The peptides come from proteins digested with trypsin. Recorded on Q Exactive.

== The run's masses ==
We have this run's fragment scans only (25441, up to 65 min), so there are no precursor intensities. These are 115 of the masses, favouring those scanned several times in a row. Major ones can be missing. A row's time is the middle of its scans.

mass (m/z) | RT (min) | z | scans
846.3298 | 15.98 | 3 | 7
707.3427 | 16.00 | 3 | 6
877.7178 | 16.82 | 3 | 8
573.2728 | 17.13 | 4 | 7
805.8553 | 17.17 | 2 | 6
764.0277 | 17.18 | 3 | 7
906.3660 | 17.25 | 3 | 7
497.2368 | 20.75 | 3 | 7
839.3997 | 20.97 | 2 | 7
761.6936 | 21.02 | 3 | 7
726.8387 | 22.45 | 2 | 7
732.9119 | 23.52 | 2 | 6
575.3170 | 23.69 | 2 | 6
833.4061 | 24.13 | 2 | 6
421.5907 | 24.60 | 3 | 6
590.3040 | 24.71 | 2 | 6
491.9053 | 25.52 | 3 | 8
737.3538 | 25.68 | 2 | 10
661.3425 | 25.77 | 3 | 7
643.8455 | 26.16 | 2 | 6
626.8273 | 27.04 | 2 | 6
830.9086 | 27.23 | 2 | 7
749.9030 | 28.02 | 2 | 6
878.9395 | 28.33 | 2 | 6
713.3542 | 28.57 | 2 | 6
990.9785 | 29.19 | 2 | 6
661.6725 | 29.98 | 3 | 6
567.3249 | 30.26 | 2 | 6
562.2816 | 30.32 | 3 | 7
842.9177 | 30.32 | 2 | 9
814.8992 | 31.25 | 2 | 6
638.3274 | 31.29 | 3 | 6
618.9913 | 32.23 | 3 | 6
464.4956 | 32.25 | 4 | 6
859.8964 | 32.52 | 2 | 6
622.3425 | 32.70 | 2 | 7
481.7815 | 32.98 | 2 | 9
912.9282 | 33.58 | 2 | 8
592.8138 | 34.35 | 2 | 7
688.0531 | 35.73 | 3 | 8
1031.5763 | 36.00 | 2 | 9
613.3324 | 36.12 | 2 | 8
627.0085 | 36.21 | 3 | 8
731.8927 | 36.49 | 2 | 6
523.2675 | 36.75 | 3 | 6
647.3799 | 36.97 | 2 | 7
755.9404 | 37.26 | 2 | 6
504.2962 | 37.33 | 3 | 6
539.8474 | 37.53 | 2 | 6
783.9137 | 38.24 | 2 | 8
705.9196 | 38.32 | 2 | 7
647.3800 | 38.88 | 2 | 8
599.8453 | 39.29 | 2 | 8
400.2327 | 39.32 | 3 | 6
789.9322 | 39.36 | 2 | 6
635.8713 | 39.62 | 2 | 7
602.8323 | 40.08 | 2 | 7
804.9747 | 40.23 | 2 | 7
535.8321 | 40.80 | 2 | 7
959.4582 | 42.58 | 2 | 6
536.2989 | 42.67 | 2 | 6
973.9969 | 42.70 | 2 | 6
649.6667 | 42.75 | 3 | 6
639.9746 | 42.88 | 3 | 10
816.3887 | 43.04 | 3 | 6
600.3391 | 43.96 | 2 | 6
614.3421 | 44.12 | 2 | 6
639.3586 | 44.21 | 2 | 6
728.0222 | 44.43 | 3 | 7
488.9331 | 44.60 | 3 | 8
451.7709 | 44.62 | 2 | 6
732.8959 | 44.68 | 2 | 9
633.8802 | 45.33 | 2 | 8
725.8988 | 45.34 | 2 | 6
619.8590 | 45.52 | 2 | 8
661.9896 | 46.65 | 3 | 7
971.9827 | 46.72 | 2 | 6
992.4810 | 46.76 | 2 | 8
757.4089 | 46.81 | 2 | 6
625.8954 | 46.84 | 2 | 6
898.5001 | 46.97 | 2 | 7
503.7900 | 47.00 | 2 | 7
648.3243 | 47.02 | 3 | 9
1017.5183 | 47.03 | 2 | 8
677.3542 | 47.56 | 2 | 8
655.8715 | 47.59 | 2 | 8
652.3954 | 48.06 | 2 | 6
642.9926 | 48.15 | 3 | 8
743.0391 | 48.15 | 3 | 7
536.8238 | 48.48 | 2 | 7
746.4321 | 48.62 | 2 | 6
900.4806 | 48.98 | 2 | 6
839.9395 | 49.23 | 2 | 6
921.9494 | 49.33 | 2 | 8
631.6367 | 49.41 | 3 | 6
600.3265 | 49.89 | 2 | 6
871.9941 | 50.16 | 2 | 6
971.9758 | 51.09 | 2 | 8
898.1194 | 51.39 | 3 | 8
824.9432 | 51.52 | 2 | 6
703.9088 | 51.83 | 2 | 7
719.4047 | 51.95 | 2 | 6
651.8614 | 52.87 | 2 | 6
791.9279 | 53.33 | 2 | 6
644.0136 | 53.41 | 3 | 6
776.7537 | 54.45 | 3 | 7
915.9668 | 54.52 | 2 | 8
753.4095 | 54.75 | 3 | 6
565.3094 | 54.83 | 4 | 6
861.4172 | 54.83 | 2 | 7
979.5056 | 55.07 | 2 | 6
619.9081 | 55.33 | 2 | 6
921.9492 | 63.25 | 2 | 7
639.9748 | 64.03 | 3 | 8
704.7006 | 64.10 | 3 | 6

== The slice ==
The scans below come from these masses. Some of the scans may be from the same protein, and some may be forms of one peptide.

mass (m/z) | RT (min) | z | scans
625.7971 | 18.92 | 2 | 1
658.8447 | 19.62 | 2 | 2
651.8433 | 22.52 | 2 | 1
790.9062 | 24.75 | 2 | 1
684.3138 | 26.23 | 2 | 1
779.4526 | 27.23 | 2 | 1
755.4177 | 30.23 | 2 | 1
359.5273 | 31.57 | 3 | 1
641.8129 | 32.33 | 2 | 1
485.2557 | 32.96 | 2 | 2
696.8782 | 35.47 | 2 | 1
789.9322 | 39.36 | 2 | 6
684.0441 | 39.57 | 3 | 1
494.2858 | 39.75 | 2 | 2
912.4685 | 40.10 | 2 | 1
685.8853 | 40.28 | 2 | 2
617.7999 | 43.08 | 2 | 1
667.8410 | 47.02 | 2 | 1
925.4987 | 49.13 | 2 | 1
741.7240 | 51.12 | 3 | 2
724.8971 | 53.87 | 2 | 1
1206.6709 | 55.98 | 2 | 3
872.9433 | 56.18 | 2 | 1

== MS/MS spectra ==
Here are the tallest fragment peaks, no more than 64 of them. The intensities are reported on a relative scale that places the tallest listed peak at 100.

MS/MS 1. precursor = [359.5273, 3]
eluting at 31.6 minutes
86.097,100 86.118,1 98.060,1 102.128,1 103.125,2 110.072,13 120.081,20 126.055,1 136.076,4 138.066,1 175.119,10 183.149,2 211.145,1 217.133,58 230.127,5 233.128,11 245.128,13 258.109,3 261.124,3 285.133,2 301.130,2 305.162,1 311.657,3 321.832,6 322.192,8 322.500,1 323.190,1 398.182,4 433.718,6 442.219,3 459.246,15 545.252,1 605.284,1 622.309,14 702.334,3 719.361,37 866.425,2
Fragment assignments:
| m/z | ion |
|---|---|
| 86.10 | imm L/I |
| 110.07 | imm H |
| 120.08 | imm F |
| 136.08 | imm Y |
| 175.12 | y1+ |
| 183.15 | a2+ |
| 211.15 | b2+ |
| 217.13 | int(PF-CO) |
| 230.13 | y3++ |
| 233.13 | int(PY-CO) |
| 245.13 | int(PF) |
| 261.12 | int(PY) |
| 285.13 | int(HF) |
| 301.13 | int(YH) |
| 305.16 | y2-NH3+ |
| 311.66 | y4++ |
| 321.83 | y7+++ |
| 398.18 | int(PYH) |
| 433.72 | y6++ |
| 442.22 | y3-NH3+ |
| 459.25 | y3+ |
| 545.25 | int(FPYH) |
| 605.28 | y4-NH3+ |
| 622.31 | y4+ |
| 702.33 | y5-NH3+ |
| 719.36 | y5+ |
| 866.43 | y6+ |
Top hit: IPFPYHFR
Reliability: confident, 99%

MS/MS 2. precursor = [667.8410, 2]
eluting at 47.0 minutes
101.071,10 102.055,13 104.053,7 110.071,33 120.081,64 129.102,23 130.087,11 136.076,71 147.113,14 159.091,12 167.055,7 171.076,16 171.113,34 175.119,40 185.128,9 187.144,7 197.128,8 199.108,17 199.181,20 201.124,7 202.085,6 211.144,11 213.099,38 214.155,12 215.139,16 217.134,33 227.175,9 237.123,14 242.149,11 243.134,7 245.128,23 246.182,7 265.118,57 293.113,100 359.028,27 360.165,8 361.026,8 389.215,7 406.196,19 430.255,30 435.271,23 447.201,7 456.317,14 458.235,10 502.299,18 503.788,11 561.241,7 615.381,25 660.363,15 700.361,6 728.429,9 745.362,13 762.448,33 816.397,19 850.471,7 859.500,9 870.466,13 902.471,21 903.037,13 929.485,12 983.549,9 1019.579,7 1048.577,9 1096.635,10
Fragment assignments:
| m/z | ion |
|---|---|
| 102.06 | imm E |
| 110.07 | imm H |
| 120.08 | imm F |
| 136.08 | imm Y |
| 213.10 | y2+ |
| 265.12 | a2+ |
| 293.11 | b2+ |
| 360.17 | y3+ |
| 406.20 | b3+ |
| 447.20 | y4+ |
| 561.24 | y5+ |
| 745.36 | y7+ |
| 816.40 | y8+ |
| 870.47 | b8-H2O+ |
| 929.49 | y9+ |
Top hit: YEIIAALNSFHG
Reliability: confident, 99%

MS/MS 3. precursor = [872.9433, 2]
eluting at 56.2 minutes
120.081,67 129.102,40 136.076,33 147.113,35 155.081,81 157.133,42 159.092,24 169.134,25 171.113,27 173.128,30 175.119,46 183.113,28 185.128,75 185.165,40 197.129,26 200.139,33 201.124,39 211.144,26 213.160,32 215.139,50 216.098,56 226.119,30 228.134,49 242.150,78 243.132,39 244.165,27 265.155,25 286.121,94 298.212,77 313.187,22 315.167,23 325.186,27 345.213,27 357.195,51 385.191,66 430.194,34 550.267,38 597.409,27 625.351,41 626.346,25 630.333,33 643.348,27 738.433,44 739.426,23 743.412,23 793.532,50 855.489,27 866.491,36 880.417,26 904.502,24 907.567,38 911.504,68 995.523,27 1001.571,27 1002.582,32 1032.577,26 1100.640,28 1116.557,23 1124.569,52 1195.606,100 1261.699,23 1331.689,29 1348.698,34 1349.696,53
Fragment assignments:
| m/z | ion |
|---|---|
| 120.08 | imm F |
| 200.14 | a2+ |
| 226.12 | int(APG) |
| 228.13 | b2+ |
| 265.16 | y2+ |
| 286.12 | int(PGM) |
| 385.19 | int(PGMV) |
| 550.27 | y5+ |
| 625.35 | b5+ |
| 738.43 | b6+ |
| 866.49 | b7+ |
| 995.52 | b8+ |
| 1124.57 | b9+ |
| 1195.61 | b10+ |
| 1331.69 | b12-H2O+ |
| 1349.70 | b12+ |
Top hit: LNLFHLQEEAPGMVF
Reliability: confident, 99%

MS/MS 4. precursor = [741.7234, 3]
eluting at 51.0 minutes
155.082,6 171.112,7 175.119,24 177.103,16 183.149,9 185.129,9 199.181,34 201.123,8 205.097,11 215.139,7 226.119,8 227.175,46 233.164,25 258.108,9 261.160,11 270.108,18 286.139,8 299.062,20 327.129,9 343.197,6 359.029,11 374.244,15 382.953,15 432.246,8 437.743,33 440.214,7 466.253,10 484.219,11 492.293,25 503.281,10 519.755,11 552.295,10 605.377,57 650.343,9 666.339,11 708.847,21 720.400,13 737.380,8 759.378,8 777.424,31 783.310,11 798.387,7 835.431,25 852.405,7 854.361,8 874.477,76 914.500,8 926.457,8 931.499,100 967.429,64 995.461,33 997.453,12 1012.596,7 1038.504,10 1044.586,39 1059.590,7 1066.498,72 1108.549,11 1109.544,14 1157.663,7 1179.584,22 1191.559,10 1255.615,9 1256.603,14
Fragment assignments:
| m/z | ion |
|---|---|
| 155.08 | int(GP) |
| 171.11 | int(AV) |
| 175.12 | y1+ |
| 177.10 | int(GF-CO) |
| 185.13 | b2+ |
| 199.18 | int(IL-CO) |
| 205.10 | int(GF) |
| 227.18 | int(IL) |
| 233.16 | int(FL-CO) |
| 261.16 | int(FL) |
| 270.11 | int(PGD) |
| 286.14 | int(GDL) |
| 327.13 | int(GPGD) |
| 437.74 | y8++ |
| 440.21 | int(PGDLG) |
| 466.25 | y9++ |
| 484.22 | b9++ |
| 492.29 | y4+ |
| 552.30 | b5+ |
| 605.38 | y5+ |
| 666.34 | b6+ |
| 720.40 | y6+ |
| 737.38 | b7+ |
| 777.42 | y7+ |
| 852.41 | b8+ |
| 874.48 | y8+ |
| 931.50 | y9+ |
| 967.43 | b9+ |
| 1038.50 | a10+ |
| 1044.59 | y10+ |
| 1066.50 | b10+ |
| 1157.66 | y11+ |
| 1179.58 | b11+ |
Top hit: IAVMHNADDVILGPGDLGFLR
Reliability: confident, 99%

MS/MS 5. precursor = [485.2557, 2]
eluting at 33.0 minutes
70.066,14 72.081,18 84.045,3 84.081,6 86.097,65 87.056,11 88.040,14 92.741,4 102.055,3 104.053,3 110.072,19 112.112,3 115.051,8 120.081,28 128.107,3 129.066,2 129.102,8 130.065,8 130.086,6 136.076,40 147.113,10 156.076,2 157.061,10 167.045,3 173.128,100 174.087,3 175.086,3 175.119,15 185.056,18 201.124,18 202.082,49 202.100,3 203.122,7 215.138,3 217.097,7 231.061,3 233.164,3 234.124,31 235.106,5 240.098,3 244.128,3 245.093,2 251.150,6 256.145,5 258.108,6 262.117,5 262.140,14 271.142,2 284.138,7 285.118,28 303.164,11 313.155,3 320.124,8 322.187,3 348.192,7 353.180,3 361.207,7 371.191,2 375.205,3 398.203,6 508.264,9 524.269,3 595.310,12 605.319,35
Fragment assignments:
| m/z | ion |
|---|---|
| 72.08 | imm V |
| 84.08 | imm K-NH3 |
| 86.10 | imm L/I |
| 87.06 | a1+ |
| 88.04 | imm D |
| 120.08 | imm F |
| 129.10 | y1-H2O+ |
| 130.09 | y1-NH3+ |
| 136.08 | imm Y |
| 147.11 | y1+ |
| 234.12 | a2+ |
| 244.13 | y2-H2O+ |
| 245.09 | b2-NH3+ |
| 262.12 | b2+ |
| 262.14 | y2+ |
| 348.19 | int(LAY) |
| 361.21 | y3+ |
| 375.21 | b3+ |
| 524.27 | y4+ |
| 595.31 | y5+ |
Top hit: NFLAYVDK
Reliability: confident, 99%

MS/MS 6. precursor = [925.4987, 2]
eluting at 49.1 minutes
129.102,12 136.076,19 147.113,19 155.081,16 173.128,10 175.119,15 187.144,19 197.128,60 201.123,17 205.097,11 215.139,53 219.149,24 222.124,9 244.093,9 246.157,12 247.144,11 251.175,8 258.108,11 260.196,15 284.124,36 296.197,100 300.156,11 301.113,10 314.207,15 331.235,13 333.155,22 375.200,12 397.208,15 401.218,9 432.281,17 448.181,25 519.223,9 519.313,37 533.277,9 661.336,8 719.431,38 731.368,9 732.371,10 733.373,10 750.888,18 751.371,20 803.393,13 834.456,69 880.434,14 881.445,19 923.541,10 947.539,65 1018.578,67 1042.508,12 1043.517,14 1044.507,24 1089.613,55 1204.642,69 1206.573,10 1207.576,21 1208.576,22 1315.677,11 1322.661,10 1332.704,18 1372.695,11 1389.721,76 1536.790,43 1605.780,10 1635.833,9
Fragment assignments:
| m/z | ion |
|---|---|
| 129.10 | y1-H2O+ |
| 147.11 | y1+ |
| 173.13 | int(TV-CO) |
| 187.14 | a2+ |
| 197.13 | b2-H2O+ |
| 201.12 | int(TV) |
| 205.10 | int(FG) |
| 215.14 | b2+ |
| 219.15 | int(VF-CO) |
| 244.09 | int(QD) |
| 247.14 | int(VF) |
| 258.11 | int(DAA) |
| 260.20 | y2+ |
| 296.20 | b3-H2O+ |
| 300.16 | int(AID) |
| 301.11 | int(GQD) |
| 314.21 | b3+ |
| 331.24 | y3+ |
| 333.16 | int(FGQ) |
| 432.28 | y4+ |
| 448.18 | int(FGQD) |
| 519.31 | y5+ |
| 719.43 | y7+ |
| 834.46 | y8+ |
| 947.54 | y9+ |
| 1018.58 | y10+ |
| 1089.61 | y11+ |
| 1204.64 | y12+ |
| 1315.68 | y13-NH3+ |
| 1332.70 | y13+ |
| 1372.70 | y14-NH3+ |
| 1389.72 | y14+ |
| 1536.79 | y15+ |
Top hit: LTVFGQDAAIDSLSTAIK
Reliability: confident, 99%

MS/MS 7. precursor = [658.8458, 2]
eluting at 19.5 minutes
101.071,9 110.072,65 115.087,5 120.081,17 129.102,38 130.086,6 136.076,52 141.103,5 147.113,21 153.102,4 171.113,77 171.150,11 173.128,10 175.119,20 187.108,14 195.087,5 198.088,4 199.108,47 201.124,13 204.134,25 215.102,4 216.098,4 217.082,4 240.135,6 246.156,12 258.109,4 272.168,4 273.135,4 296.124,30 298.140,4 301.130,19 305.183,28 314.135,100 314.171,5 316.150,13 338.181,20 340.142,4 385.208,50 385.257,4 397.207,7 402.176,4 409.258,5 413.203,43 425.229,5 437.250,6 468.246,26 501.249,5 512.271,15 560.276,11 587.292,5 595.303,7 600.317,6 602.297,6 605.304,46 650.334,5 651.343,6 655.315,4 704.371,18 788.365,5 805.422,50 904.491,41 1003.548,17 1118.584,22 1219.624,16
Fragment assignments:
| m/z | ion |
|---|---|
| 110.07 | imm H |
| 129.10 | y1-H2O+ |
| 130.09 | y1-NH3+ |
| 136.08 | imm Y |
| 147.11 | y1+ |
| 171.11 | a2+ |
| 173.13 | int(VT-CO) |
| 187.11 | y2-NH3+ |
| 199.11 | b2+ |
| 201.12 | int(VT) |
| 204.13 | y2+ |
| 215.10 | int(DV) |
| 217.08 | int(TD) |
| 273.14 | int(HY-CO) |
| 296.12 | b3-H2O+ |
| 298.14 | int(TDV-H2O) |
| 301.13 | int(HY) |
| 305.18 | y3+ |
| 314.14 | b3+ |
| 314.17 | int(DVV) |
| 316.15 | int(TDV) |
| 338.18 | int(TVH) |
| 385.21 | a4+ |
| 402.18 | int(HYT) |
| 413.20 | b4+ |
| 425.23 | b8++ |
| 437.25 | int(VTVH) |
| 468.25 | y4+ |
| 501.25 | int(TVHY) |
| 512.27 | b5+ |
| 587.29 | y5-H2O+ |
| 595.30 | b6-H2O+ |
| 605.30 | y5+ |
| 650.33 | parent-NH3++ |
| 704.37 | y6+ |
| 805.42 | y7+ |
| 904.49 | y8+ |
| 1003.55 | y9+ |
| 1118.58 | y10+ |
| 1219.62 | y11+ |
Top hit: PTDVVTVHYTGK
Reliability: confident, 99%

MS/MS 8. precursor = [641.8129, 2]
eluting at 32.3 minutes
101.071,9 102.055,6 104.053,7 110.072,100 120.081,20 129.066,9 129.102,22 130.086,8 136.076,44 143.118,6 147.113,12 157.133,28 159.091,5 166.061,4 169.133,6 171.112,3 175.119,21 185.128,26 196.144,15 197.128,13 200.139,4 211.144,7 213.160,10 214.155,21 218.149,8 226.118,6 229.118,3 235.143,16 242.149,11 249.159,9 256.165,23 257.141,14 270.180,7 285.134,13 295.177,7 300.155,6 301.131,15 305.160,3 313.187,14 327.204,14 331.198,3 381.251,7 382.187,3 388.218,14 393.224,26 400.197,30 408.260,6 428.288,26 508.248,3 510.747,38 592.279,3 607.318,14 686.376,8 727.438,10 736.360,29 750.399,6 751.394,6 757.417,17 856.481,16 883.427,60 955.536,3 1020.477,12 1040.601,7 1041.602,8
Fragment assignments:
| m/z | ion |
|---|---|
| 102.06 | imm E |
| 110.07 | imm H |
| 120.08 | imm F |
| 136.08 | imm Y |
| 175.12 | y1+ |
| 229.12 | int(EV) |
| 235.14 | a2+ |
| 257.14 | int(HF-CO) |
| 285.13 | int(HF) |
| 301.13 | int(YH) |
| 305.16 | y2-NH3+ |
| 382.19 | b3-H2O+ |
| 393.22 | y3+ |
| 400.20 | b3+ |
| 508.25 | y4+ |
| 510.75 | y8++ |
| 592.28 | y9++ |
| 607.32 | y5+ |
| 736.36 | y6+ |
| 883.43 | y7+ |
Top hit: VYHFEVDAFR
Reliability: confident, 99%
Apparently also in the isolation window: QIALVAGLQGPSK [z=2] - y1+ 147.11, b2+ 242.15, b3+ 313.19, y3+ 331.20, y4+ 388.22, y8+ 757.42, y9+ 856.48, y11+ 1040.60

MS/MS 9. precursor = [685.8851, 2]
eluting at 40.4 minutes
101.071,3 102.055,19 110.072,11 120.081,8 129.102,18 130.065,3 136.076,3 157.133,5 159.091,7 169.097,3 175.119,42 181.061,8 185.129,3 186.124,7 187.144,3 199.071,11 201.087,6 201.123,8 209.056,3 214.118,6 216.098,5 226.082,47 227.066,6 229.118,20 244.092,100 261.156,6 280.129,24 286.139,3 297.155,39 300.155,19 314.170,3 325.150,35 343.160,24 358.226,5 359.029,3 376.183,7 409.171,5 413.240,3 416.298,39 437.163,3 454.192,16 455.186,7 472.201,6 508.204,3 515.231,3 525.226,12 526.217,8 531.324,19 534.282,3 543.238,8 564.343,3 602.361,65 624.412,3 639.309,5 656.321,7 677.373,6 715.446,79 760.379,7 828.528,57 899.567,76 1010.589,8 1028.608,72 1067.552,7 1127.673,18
Fragment assignments:
| m/z | ion |
|---|---|
| 102.06 | a1+ |
| 157.13 | int(AL-CO) |
| 175.12 | y1+ |
| 185.13 | int(AL) |
| 186.12 | int(NV-CO) |
| 201.09 | int(EA) |
| 201.12 | int(VE-CO) |
| 214.12 | int(NV) |
| 216.10 | a2+ |
| 226.08 | b2-H2O+ |
| 227.07 | b2-NH3+ |
| 229.12 | int(VE) |
| 244.09 | b2+ |
| 300.16 | int(VEA) |
| 314.17 | int(EAL) |
| 325.15 | b3-H2O+ |
| 343.16 | b3+ |
| 358.23 | y6++ |
| 413.24 | int(VEAL) |
| 416.30 | y3+ |
| 454.19 | b4-H2O+ |
| 472.20 | b4+ |
| 525.23 | b5-H2O+ |
| 526.22 | b5-NH3+ |
| 531.32 | y4+ |
| 543.24 | b5+ |
| 564.34 | y10++ |
| 602.36 | y5+ |
| 656.32 | b6+ |
| 677.37 | parent-NH3++ |
| 715.45 | y6+ |
| 828.53 | y7+ |
| 899.57 | y8+ |
| 1010.59 | y9-H2O+ |
| 1028.61 | y9+ |
| 1127.67 | y10+ |
Top hit: ENVEALIADLKR
Reliability: confident, 99%

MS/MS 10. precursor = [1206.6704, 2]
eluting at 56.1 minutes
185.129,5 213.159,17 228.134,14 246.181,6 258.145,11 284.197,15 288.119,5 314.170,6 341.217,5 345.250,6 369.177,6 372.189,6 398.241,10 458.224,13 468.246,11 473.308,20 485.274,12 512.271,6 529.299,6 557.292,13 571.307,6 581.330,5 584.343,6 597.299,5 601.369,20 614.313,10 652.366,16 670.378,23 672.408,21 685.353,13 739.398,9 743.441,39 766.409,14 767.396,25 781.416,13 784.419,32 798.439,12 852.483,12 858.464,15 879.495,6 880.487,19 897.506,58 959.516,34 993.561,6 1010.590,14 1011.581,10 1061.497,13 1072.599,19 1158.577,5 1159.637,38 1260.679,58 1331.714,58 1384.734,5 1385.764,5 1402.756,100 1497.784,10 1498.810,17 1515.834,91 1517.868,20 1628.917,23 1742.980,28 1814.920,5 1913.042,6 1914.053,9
Fragment assignments:
| m/z | ion |
|---|---|
| 185.13 | int(LA) |
| 213.16 | b2+ |
| 228.13 | int(LN) |
| 246.18 | y2+ |
| 258.15 | int(SGL) |
| 284.20 | b3+ |
| 288.12 | int(AES) |
| 314.17 | int(LAE) |
| 341.22 | int(LNI) |
| 345.25 | y3+ |
| 372.19 | int(SGLN) |
| 398.24 | int(GLNI) |
| 473.31 | y4+ |
| 529.30 | a6+ |
| 557.29 | b6+ |
| 584.34 | y5-NH3+ |
| 601.37 | y5+ |
| 652.37 | b7-H2O+ |
| 670.38 | b7+ |
| 672.41 | y6+ |
| 743.44 | y7+ |
| 766.41 | b8-H2O+ |
| 767.40 | b8-NH3+ |
| 784.42 | b8+ |
| 858.46 | y8+ |
| 879.50 | b9-H2O+ |
| 880.49 | b9-NH3+ |
| 897.51 | b9+ |
| 959.52 | y9+ |
| 993.56 | b10-NH3+ |
| 1010.59 | b10+ |
| 1072.60 | y10+ |
| 1159.64 | y11+ |
| 1260.68 | y12+ |
| 1331.71 | y13+ |
| 1384.73 | y14-H2O+ |
| 1402.76 | y14+ |
| 1498.81 | y15-NH3+ |
| 1515.83 | y15+ |
| 1628.92 | y16+ |
| 1742.98 | y17+ |
Top hit: VLAESGLNIIAATSLTDAAQQVVK
Reliability: confident, 99%

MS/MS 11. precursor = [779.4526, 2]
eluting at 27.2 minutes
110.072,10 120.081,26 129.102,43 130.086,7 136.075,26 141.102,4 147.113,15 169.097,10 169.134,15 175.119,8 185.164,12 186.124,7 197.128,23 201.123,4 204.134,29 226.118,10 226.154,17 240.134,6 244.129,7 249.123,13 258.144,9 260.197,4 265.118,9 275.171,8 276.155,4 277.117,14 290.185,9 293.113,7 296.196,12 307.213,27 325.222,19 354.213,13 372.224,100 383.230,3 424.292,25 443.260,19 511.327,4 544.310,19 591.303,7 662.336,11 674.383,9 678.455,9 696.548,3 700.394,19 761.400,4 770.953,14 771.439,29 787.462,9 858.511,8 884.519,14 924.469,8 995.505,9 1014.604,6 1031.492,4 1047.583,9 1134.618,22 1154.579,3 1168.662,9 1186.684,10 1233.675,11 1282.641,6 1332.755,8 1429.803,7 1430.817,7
Fragment assignments:
| m/z | ion |
|---|---|
| 129.10 | y1-H2O+ |
| 130.09 | y1-NH3+ |
| 136.08 | imm Y |
| 141.10 | int(AP-CO) |
| 147.11 | y1+ |
| 169.10 | int(AP) |
| 169.13 | int(PV-CO) |
| 186.12 | y2-H2O+ |
| 197.13 | int(PV) |
| 201.12 | int(VT) |
| 204.13 | y2+ |
| 226.12 | int(PAG) |
| 226.15 | b2+ |
| 240.13 | int(APA) |
| 258.14 | y3-NH3+ |
| 275.17 | y3+ |
| 296.20 | int(PVV) |
| 307.21 | b3-H2O+ |
| 325.22 | b3+ |
| 354.21 | y4-H2O+ |
| 372.22 | y4+ |
| 383.23 | int(PVVS) |
| 424.29 | b4+ |
| 443.26 | y5+ |
| 511.33 | b5+ |
| 544.31 | y6+ |
| 674.38 | b6+ |
| 700.39 | y8+ |
| 770.95 | parent-NH3++ |
| 771.44 | y9+ |
| 787.46 | b7+ |
| 858.51 | b8+ |
| 884.52 | y10+ |
| 1014.60 | b10+ |
| 1047.58 | y11+ |
| 1134.62 | y12+ |
| 1168.66 | b12-H2O+ |
| 1186.68 | b12+ |
| 1233.68 | y13+ |
| 1332.76 | y14+ |
| 1429.80 | y15+ |
| 1430.82 | y15+ isotope |
Top hit: KPVVSYIAGVTAPAGK
Reliability: confident, 99%

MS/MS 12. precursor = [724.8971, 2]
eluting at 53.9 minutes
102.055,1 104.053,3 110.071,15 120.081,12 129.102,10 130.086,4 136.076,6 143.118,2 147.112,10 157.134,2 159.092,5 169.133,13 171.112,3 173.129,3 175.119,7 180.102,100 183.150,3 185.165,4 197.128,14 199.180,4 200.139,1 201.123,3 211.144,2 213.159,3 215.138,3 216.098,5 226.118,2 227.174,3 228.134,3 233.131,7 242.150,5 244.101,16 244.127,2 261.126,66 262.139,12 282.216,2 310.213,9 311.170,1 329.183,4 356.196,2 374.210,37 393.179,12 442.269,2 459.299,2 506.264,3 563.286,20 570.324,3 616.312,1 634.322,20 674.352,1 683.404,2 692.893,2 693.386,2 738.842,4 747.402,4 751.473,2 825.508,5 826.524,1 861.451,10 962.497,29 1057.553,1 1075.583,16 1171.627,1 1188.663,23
Fragment assignments:
| m/z | ion |
|---|---|
| 104.05 | imm M |
| 129.10 | y1-H2O+ |
| 130.09 | y1-NH3+ |
| 143.12 | int(GL-CO) |
| 147.11 | y1+ |
| 171.11 | int(GL) |
| 197.13 | b2-CH4SO+ |
| 199.18 | int(LL-CO) |
| 200.14 | int(NI-CO) |
| 215.14 | int(LT) |
| 216.10 | int(TN) |
| 227.17 | int(LL) |
| 228.13 | int(NI) |
| 233.13 | a2+ |
| 242.15 | int(IAG) |
| 244.13 | y2-H2O+ |
| 261.13 | b2+ |
| 262.14 | y2+ |
| 310.21 | b3-CH4SO+ |
| 311.17 | int(LTN-H2O) |
| 329.18 | int(LTN) |
| 356.20 | b3-H2O+ |
| 374.21 | b3+ |
| 393.18 | y3+ |
| 442.27 | int(LLTN) |
| 506.26 | y4+ |
| 563.29 | y5+ |
| 616.31 | y6-H2O+ |
| 634.32 | y6+ |
| 692.89 | parent-CH4SO++ |
| 747.40 | y7+ |
| 751.47 | b7-CH4SO+ |
| 861.45 | y8+ |
| 962.50 | y9+ |
| 1075.58 | y10+ |
| 1171.63 | y11-NH3+ |
| 1188.66 | y11+ |
Top hit: LM(ox)LLTNIAGLMDK
Reliability: confident, 99%

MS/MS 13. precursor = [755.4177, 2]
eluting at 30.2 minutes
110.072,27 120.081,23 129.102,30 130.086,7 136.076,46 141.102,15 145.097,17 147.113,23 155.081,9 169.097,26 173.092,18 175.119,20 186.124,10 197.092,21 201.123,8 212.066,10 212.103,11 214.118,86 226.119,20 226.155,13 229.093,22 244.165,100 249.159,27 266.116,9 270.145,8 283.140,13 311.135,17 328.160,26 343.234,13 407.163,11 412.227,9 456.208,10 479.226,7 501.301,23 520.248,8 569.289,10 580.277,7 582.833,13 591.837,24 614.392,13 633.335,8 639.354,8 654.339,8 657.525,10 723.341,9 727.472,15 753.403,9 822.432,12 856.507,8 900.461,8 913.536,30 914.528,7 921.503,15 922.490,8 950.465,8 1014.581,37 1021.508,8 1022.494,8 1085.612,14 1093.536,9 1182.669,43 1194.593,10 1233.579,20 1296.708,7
Fragment assignments:
| m/z | ion |
|---|---|
| 129.10 | y1-H2O+ |
| 130.09 | y1-NH3+ |
| 141.10 | int(PA-CO) |
| 145.10 | int(AT-CO) |
| 147.11 | y1+ |
| 155.08 | int(AT-H2O) |
| 169.10 | int(PA) |
| 173.09 | int(AT) |
| 186.12 | a2+ |
| 197.09 | b2-NH3+ |
| 201.12 | int(TV) |
| 212.10 | int(NP) |
| 214.12 | b2+ |
| 226.16 | y2-H2O+ |
| 229.09 | int(NN) |
| 244.17 | y2+ |
| 270.15 | int(PAT) |
| 283.14 | int(NPA) |
| 311.14 | b3-NH3+ |
| 328.16 | b3+ |
| 343.23 | y3+ |
| 456.21 | int(PATGE) |
| 479.23 | b5-NH3+ |
| 501.30 | y5+ |
| 569.29 | int(PATGEI) |
| 580.28 | b6-NH3+ |
| 582.83 | y12-H2O++ |
| 591.84 | y12++ |
| 614.39 | y6+ |
| 727.47 | y7+ |
| 856.51 | y8+ |
| 913.54 | y9+ |
| 1014.58 | y10+ |
| 1085.61 | y11+ |
| 1182.67 | y12+ |
| 1296.71 | y13+ |
Top hit: VNNPATGEILGTVPK
Reliability: confident, 99%

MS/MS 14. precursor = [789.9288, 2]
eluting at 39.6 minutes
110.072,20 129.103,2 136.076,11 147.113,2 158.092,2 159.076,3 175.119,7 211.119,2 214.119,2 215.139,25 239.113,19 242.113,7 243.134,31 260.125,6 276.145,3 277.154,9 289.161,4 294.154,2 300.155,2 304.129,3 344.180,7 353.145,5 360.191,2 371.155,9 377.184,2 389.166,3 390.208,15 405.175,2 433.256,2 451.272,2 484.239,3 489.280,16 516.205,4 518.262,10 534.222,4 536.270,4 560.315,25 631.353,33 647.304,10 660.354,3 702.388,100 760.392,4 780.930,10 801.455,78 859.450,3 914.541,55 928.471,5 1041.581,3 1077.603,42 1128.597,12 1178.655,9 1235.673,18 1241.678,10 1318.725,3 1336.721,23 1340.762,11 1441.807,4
Fragment assignments:
| m/z | ion |
|---|---|
| 136.08 | imm Y |
| 158.09 | y1-NH3+ |
| 159.08 | int(TG) |
| 175.12 | y1+ |
| 214.12 | int(AAA) |
| 215.14 | a2+ |
| 242.11 | int(TGT-H2O) |
| 243.13 | b2+ |
| 260.13 | int(TGT) |
| 277.15 | int(YL) |
| 289.16 | y3+ |
| 344.18 | b3+ |
| 389.17 | int(ETGT) |
| 390.21 | y4+ |
| 484.24 | b5-H2O+ |
| 489.28 | y5+ |
| 560.32 | y6+ |
| 631.35 | y7+ |
| 647.30 | b6-H2O+ |
| 660.35 | y14-NH3++ |
| 702.39 | y8+ |
| 760.39 | b7-H2O+ |
| 801.46 | y9+ |
| 859.45 | b8-H2O+ |
| 914.54 | y10+ |
| 1077.60 | y11+ |
| 1178.66 | y12+ |
| 1235.67 | y13+ |
| 1336.72 | y14+ |
Top hit: IETGTYLVAAAVTGGR
Reliability: confident, 99%

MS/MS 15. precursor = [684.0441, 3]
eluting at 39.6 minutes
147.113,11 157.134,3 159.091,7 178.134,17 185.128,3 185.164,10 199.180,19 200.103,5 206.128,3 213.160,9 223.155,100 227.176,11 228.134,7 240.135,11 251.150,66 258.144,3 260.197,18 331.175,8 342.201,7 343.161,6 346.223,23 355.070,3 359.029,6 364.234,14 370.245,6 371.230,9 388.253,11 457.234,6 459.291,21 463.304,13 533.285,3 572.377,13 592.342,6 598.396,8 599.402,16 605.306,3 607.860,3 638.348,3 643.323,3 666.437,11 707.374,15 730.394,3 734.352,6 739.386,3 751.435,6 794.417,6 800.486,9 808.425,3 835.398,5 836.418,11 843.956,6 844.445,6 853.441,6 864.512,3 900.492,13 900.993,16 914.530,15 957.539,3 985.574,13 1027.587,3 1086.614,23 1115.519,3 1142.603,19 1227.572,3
Fragment assignments:
| m/z | ion |
|---|---|
| 147.11 | y1+ |
| 157.13 | int(LA-CO) |
| 185.13 | int(LA) |
| 185.16 | int(LV-CO) |
| 199.18 | int(IL-CO) |
| 200.10 | int(AQ) |
| 213.16 | int(LV) |
| 223.16 | a2+ |
| 227.18 | int(IL) |
| 240.14 | int(EK-H2O) |
| 251.15 | b2+ |
| 258.14 | int(EK) |
| 260.20 | y2+ |
| 342.20 | int(LVE) |
| 343.16 | int(NDL) |
| 346.22 | b3-H2O+ |
| 364.23 | b3+ |
| 370.25 | y3-H2O+ |
| 371.23 | y3-NH3+ |
| 388.25 | y3+ |
| 459.29 | y4+ |
| 463.30 | b4+ |
| 533.29 | b9++ |
| 572.38 | y5+ |
| 592.34 | b5+ |
| 607.86 | y11++ |
| 707.37 | b6+ |
| 794.42 | y14++ |
| 800.49 | y7+ |
| 808.43 | a7+ |
| 836.42 | b7+ |
| 843.96 | y15++ |
| 900.49 | y16++ |
| 900.99 | y16++ isotope |
| 914.53 | y8+ |
| 985.57 | y9+ |
| 1086.61 | y10+ |
Top hit: HILVEDEKTANDLLAQIK
Reliability: confident, 99%

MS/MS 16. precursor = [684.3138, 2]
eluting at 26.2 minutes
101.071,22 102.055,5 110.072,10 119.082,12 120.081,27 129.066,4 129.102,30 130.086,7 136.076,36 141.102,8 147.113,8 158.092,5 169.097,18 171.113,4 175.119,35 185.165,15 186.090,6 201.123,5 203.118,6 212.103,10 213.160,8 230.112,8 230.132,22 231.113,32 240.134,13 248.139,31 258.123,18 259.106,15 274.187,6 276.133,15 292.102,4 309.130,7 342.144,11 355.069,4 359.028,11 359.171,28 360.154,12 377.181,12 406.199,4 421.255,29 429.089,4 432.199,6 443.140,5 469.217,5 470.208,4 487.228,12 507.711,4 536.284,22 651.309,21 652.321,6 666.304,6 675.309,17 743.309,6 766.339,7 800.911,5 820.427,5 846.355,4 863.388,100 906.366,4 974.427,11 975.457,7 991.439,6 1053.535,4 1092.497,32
Fragment assignments:
| m/z | ion |
|---|---|
| 101.07 | a1+ |
| 120.08 | imm F |
| 158.09 | y1-NH3+ |
| 175.12 | y1+ |
| 212.10 | int(TQ-H2O) |
| 230.11 | int(TQ) |
| 248.14 | a2+ |
| 258.12 | b2-H2O+ |
| 259.11 | b2-NH3+ |
| 274.19 | y2+ |
| 276.13 | b2+ |
| 359.17 | b3-H2O+ |
| 360.15 | b3-NH3+ |
| 377.18 | b3+ |
| 421.26 | y3+ |
| 432.20 | y7++ |
| 443.14 | int(PDDD) |
| 487.23 | b4-H2O+ |
| 536.28 | y4+ |
| 651.31 | y5+ |
| 675.31 | parent-H2O++ |
| 766.34 | y6+ |
| 846.36 | y7-NH3+ |
| 863.39 | y7+ |
| 974.43 | y8-NH3+ |
| 991.44 | y8+ |
| 1092.50 | y9+ |
Top hit: QFTQPDDDFVR
Reliability: confident, 99%

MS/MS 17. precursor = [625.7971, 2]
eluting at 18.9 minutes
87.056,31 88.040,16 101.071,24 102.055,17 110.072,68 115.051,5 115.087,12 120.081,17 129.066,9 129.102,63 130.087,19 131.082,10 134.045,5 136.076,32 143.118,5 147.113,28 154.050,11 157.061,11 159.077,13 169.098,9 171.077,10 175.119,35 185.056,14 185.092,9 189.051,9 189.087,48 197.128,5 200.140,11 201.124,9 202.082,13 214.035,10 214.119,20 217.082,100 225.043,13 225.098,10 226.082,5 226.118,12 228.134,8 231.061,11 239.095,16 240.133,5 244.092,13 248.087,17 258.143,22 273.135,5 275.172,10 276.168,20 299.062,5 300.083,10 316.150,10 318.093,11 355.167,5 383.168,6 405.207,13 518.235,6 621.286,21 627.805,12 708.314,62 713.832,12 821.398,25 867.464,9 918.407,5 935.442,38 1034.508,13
Fragment assignments:
| m/z | ion |
|---|---|
| 87.06 | imm N |
| 88.04 | imm D |
| 102.06 | imm E |
| 175.12 | y1+ |
| 189.09 | a2+ |
| 217.08 | b2+ |
| 276.17 | y2+ |
| 316.15 | b3+ |
| 405.21 | y3+ |
| 621.29 | y5+ |
| 708.31 | y6+ |
| 821.40 | y7+ |
| 918.41 | y8-NH3+ |
| 935.44 | y8+ |
| 1034.51 | y9+ |
Top hit: SEVNLSTDETR
Reliability: confident, 99%

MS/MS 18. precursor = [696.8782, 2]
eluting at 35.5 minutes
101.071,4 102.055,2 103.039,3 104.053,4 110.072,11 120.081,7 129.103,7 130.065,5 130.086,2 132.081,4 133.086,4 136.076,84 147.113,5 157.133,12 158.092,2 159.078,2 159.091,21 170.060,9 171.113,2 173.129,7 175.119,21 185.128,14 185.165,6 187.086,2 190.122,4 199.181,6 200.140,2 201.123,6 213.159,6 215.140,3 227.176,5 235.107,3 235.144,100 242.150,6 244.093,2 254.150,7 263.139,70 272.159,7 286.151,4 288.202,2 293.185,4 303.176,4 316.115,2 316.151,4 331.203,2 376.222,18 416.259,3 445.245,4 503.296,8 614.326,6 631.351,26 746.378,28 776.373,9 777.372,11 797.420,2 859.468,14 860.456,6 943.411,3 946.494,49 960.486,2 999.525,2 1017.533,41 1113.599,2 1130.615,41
Fragment assignments:
| m/z | ion |
|---|---|
| 101.07 | imm Q |
| 136.08 | imm Y |
| 157.13 | int(LA-CO) |
| 158.09 | y1-NH3+ |
| 159.08 | int(AS) |
| 173.13 | int(SL-CO) |
| 175.12 | y1+ |
| 185.13 | int(LA) |
| 185.17 | int(VL-CO) |
| 201.12 | int(SL) |
| 213.16 | int(VL) |
| 235.14 | a2+ |
| 242.15 | int(LQ) |
| 244.09 | int(DQ) |
| 254.15 | int(LAS-H2O) |
| 263.14 | b2+ |
| 272.16 | int(LAS) |
| 286.15 | y2-NH3+ |
| 303.18 | y2+ |
| 316.15 | int(SLD) |
| 376.22 | b3+ |
| 416.26 | y3+ |
| 503.30 | y4+ |
| 614.33 | y5-NH3+ |
| 631.35 | y5+ |
| 746.38 | y6+ |
| 859.47 | y7+ |
| 946.49 | y8+ |
| 999.53 | y9-H2O+ |
| 1017.53 | y9+ |
| 1130.62 | y10+ |
Top hit: YVLASLDQSLQR
Reliability: confident, 99%

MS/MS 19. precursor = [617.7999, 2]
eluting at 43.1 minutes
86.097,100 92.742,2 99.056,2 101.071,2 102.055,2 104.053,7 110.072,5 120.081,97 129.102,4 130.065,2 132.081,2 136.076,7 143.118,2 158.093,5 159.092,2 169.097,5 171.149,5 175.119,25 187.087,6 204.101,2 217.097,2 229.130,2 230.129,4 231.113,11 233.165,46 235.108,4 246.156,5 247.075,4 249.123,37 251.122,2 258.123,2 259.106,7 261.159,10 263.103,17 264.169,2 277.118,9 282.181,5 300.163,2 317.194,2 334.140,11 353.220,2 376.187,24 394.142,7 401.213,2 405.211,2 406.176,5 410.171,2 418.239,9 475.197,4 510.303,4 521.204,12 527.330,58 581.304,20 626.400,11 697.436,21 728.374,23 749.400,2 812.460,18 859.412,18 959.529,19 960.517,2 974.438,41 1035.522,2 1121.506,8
Fragment assignments:
| m/z | ion |
|---|---|
| 86.10 | imm L/I |
| 104.05 | imm M |
| 120.08 | imm F |
| 136.08 | imm Y |
| 158.09 | y1-NH3+ |
| 175.12 | y1+ |
| 229.13 | y2-NH3+ |
| 233.17 | a2+ |
| 235.11 | int(FD-CO) |
| 246.16 | y2+ |
| 247.08 | int(DM) |
| 261.16 | b2+ |
| 263.10 | int(FD) |
| 300.16 | y3-NH3+ |
| 317.19 | y3+ |
| 376.19 | b3+ |
| 394.14 | int(FDM) |
| 401.21 | y4-NH3+ |
| 418.24 | y4+ |
| 581.30 | y5+ |
| 728.37 | y6+ |
| 859.41 | y7+ |
| 974.44 | y8+ |
| 1121.51 | y9+ |
Top hit: IFDMFYTAAR
Reliability: confident, 99%
Apparently also in the isolation window: EFFDAVPALAR [z=2] - b2+ 277.12, y5+ 527.33, y6+ 626.40, y7+ 697.44, y8+ 812.46, y9+ 959.53

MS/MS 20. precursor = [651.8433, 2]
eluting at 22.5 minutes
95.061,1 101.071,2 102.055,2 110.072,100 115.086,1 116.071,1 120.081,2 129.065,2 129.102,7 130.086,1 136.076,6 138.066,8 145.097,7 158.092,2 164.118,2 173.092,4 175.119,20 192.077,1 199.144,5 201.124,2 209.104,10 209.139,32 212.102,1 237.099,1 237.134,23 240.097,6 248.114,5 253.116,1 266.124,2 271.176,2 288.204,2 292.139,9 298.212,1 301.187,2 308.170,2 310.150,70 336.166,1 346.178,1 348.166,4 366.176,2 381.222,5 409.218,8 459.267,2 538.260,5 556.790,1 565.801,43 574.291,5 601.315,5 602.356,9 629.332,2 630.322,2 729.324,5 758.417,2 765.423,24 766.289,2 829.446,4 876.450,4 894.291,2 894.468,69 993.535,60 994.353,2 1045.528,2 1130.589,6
Fragment assignments:
| m/z | ion |
|---|---|
| 102.06 | imm E |
| 110.07 | imm H |
| 136.08 | imm Y |
| 145.10 | a2+ |
| 158.09 | y1-NH3+ |
| 173.09 | b2+ |
| 175.12 | y1+ |
| 201.12 | int(SL) |
| 209.10 | int(AH) |
| 209.14 | int(HV-CO) |
| 237.13 | int(HV) |
| 271.18 | y2-NH3+ |
| 288.20 | y2+ |
| 292.14 | b3-H2O+ |
| 308.17 | int(AHV) |
| 310.15 | b3+ |
| 348.17 | int(HVE-H2O) |
| 366.18 | int(HVE) |
| 381.22 | a4+ |
| 409.22 | b4+ |
| 538.26 | b5+ |
| 556.79 | y9-H2O++ |
| 565.80 | y9++ |
| 601.32 | y10++ |
| 602.36 | y5+ |
| 765.42 | y6+ |
| 876.45 | y7-H2O+ |
| 894.47 | y7+ |
| 993.54 | y8+ |
| 1130.59 | y9+ |
Top hit: TAHVEYNSLIR
Reliability: confident, 99%

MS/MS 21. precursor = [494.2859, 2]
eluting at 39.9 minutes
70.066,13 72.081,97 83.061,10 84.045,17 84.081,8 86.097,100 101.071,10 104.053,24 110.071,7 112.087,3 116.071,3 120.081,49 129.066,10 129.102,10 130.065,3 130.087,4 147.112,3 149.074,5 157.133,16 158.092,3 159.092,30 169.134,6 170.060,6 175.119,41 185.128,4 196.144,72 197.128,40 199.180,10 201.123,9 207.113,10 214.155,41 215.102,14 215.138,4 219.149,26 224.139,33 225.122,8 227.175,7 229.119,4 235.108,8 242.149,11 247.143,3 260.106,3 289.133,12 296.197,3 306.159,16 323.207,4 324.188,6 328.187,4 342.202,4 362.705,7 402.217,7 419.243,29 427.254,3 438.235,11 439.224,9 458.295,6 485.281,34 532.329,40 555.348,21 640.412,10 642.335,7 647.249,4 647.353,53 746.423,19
Fragment assignments:
| m/z | ion |
|---|---|
| 72.08 | imm V |
| 84.05 | imm Q-NH3 |
| 86.10 | imm L/I |
| 101.07 | a1+ |
| 104.05 | imm M |
| 112.09 | imm R-NH3 |
| 158.09 | y1-NH3+ |
| 175.12 | y1+ |
| 199.18 | int(IL-CO) |
| 201.12 | int(DI-CO) |
| 214.16 | a2+ |
| 215.10 | int(VD) |
| 224.14 | b2-H2O+ |
| 225.12 | b2-NH3+ |
| 227.18 | int(IL) |
| 229.12 | int(DI) |
| 242.15 | b2+ |
| 289.13 | y2-NH3+ |
| 306.16 | y2+ |
| 323.21 | b3-H2O+ |
| 324.19 | b3-NH3+ |
| 328.19 | int(LVD) |
| 342.20 | int(DIL) |
| 402.22 | y3-NH3+ |
| 419.24 | y3+ |
| 438.24 | b4-H2O+ |
| 485.28 | parent-H2O++ |
| 532.33 | y4+ |
| 647.35 | y5+ |
| 746.42 | y6+ |
Top hit: QLVDILMR
Reliability: fairly confident, 95%

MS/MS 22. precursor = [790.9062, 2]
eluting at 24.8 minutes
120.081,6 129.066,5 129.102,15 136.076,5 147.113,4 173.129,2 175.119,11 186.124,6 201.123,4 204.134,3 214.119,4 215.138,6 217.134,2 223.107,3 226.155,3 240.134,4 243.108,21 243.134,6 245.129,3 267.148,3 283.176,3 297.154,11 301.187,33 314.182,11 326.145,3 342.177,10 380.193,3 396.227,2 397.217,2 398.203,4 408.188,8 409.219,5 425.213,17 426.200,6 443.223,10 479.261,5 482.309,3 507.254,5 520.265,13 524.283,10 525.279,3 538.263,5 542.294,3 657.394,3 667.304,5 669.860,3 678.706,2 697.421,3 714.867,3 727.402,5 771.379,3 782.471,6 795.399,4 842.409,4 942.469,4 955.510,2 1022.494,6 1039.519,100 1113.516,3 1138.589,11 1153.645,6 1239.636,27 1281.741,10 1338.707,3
Fragment assignments:
| m/z | ion |
|---|---|
| 120.08 | imm F |
| 129.07 | b2+ |
| 136.08 | imm Y |
| 173.13 | int(VT-CO) |
| 175.12 | y1+ |
| 186.12 | int(NV-CO) |
| 201.12 | int(VT) |
| 214.12 | int(NV) |
| 217.13 | int(PF-CO) |
| 243.11 | b3+ |
| 245.13 | int(PF) |
| 314.18 | a4+ |
| 342.18 | b4+ |
| 409.22 | y3+ |
| 425.21 | b5-H2O+ |
| 426.20 | b5-NH3+ |
| 443.22 | b5+ |
| 520.27 | y8++ |
| 524.28 | b6-H2O+ |
| 538.26 | y4+ |
| 542.29 | b6+ |
| 667.30 | y5+ |
| 669.86 | y11++ |
| 795.40 | y6+ |
| 942.47 | y7+ |
| 1022.49 | y8-NH3+ |
| 1039.52 | y8+ |
| 1138.59 | y9+ |
| 1239.64 | y10+ |
| 1338.71 | y11+ |
Top hit: GANVTVPFKEEAYR
Reliability: confident, 99%

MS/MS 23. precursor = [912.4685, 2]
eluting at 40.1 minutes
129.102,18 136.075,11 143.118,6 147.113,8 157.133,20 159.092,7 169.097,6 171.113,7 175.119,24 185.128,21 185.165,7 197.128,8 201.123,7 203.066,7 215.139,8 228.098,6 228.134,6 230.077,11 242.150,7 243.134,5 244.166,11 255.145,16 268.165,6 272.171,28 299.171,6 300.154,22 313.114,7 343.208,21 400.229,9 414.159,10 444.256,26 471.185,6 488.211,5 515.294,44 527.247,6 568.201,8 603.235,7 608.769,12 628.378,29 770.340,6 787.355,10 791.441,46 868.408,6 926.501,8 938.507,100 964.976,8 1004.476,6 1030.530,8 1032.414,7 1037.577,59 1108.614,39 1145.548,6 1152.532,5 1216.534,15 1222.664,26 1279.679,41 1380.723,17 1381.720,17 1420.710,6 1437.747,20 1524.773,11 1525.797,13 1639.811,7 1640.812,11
Fragment assignments:
| m/z | ion |
|---|---|
| 136.08 | imm Y |
| 143.12 | int(AV-CO) |
| 157.13 | a2+ |
| 169.10 | int(AP) |
| 171.11 | int(AV) |
| 175.12 | y1+ |
| 185.13 | b2+ |
| 203.07 | int(DS) |
| 255.15 | y2-NH3+ |
| 272.17 | y2+ |
| 300.15 | b3+ |
| 343.21 | y3+ |
| 444.26 | y4+ |
| 515.29 | y5+ |
| 527.25 | b6-H2O+ |
| 628.38 | y6+ |
| 787.36 | b9+ |
| 791.44 | y7+ |
| 868.41 | b10-H2O+ |
| 938.51 | y8+ |
| 1037.58 | y9+ |
| 1108.61 | y10+ |
| 1222.66 | y11+ |
| 1279.68 | y12+ |
| 1380.72 | y13+ |
| 1381.72 | y13+ isotope |
| 1420.71 | y14-NH3+ |
| 1437.75 | y14+ |
| 1524.77 | y15+ |
| 1639.81 | y16+ |
| 1640.81 | y16+ isotope |
Top hit: IADSGTGNAVFYLATAPR
Reliability: confident, 99%

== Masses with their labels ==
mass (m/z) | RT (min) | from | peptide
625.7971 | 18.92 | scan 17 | SEVNLSTDETR
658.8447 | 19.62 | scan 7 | PTDVVTVHYTGK
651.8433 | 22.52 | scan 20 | TAHVEYNSLIR
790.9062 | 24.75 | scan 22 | GANVTVPFKEEAYR
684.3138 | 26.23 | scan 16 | QFTQPDDDFVR
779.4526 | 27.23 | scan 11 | KPVVSYIAGVTAPAGK
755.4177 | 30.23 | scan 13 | VNNPATGEILGTVPK
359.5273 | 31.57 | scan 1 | IPFPYHFR
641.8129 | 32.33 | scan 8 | VYHFEVDAFR
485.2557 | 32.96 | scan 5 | NFLAYVDK
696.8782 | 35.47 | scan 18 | YVLASLDQSLQR
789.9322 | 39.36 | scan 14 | IETGTYLVAAAVTGGR
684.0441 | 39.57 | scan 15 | HILVEDEKTANDLLAQIK
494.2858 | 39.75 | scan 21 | QLVDILMR
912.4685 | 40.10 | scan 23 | IADSGTGNAVFYLATAPR
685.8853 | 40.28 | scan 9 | ENVEALIADLKR
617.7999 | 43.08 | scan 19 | IFDMFYTAAR
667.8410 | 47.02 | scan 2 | YEIIAALNSFHG
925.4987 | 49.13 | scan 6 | LTVFGQDAAIDSLSTAIK
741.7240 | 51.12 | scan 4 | IAVMHNADDVILGPGDLGFLR
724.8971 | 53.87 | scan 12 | LM(ox)LLTNIAGLMDK
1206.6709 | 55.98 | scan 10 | VLAESGLNIIAATSLTDAAQQVVK
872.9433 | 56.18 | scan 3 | LNLFHLQEEAPGMVF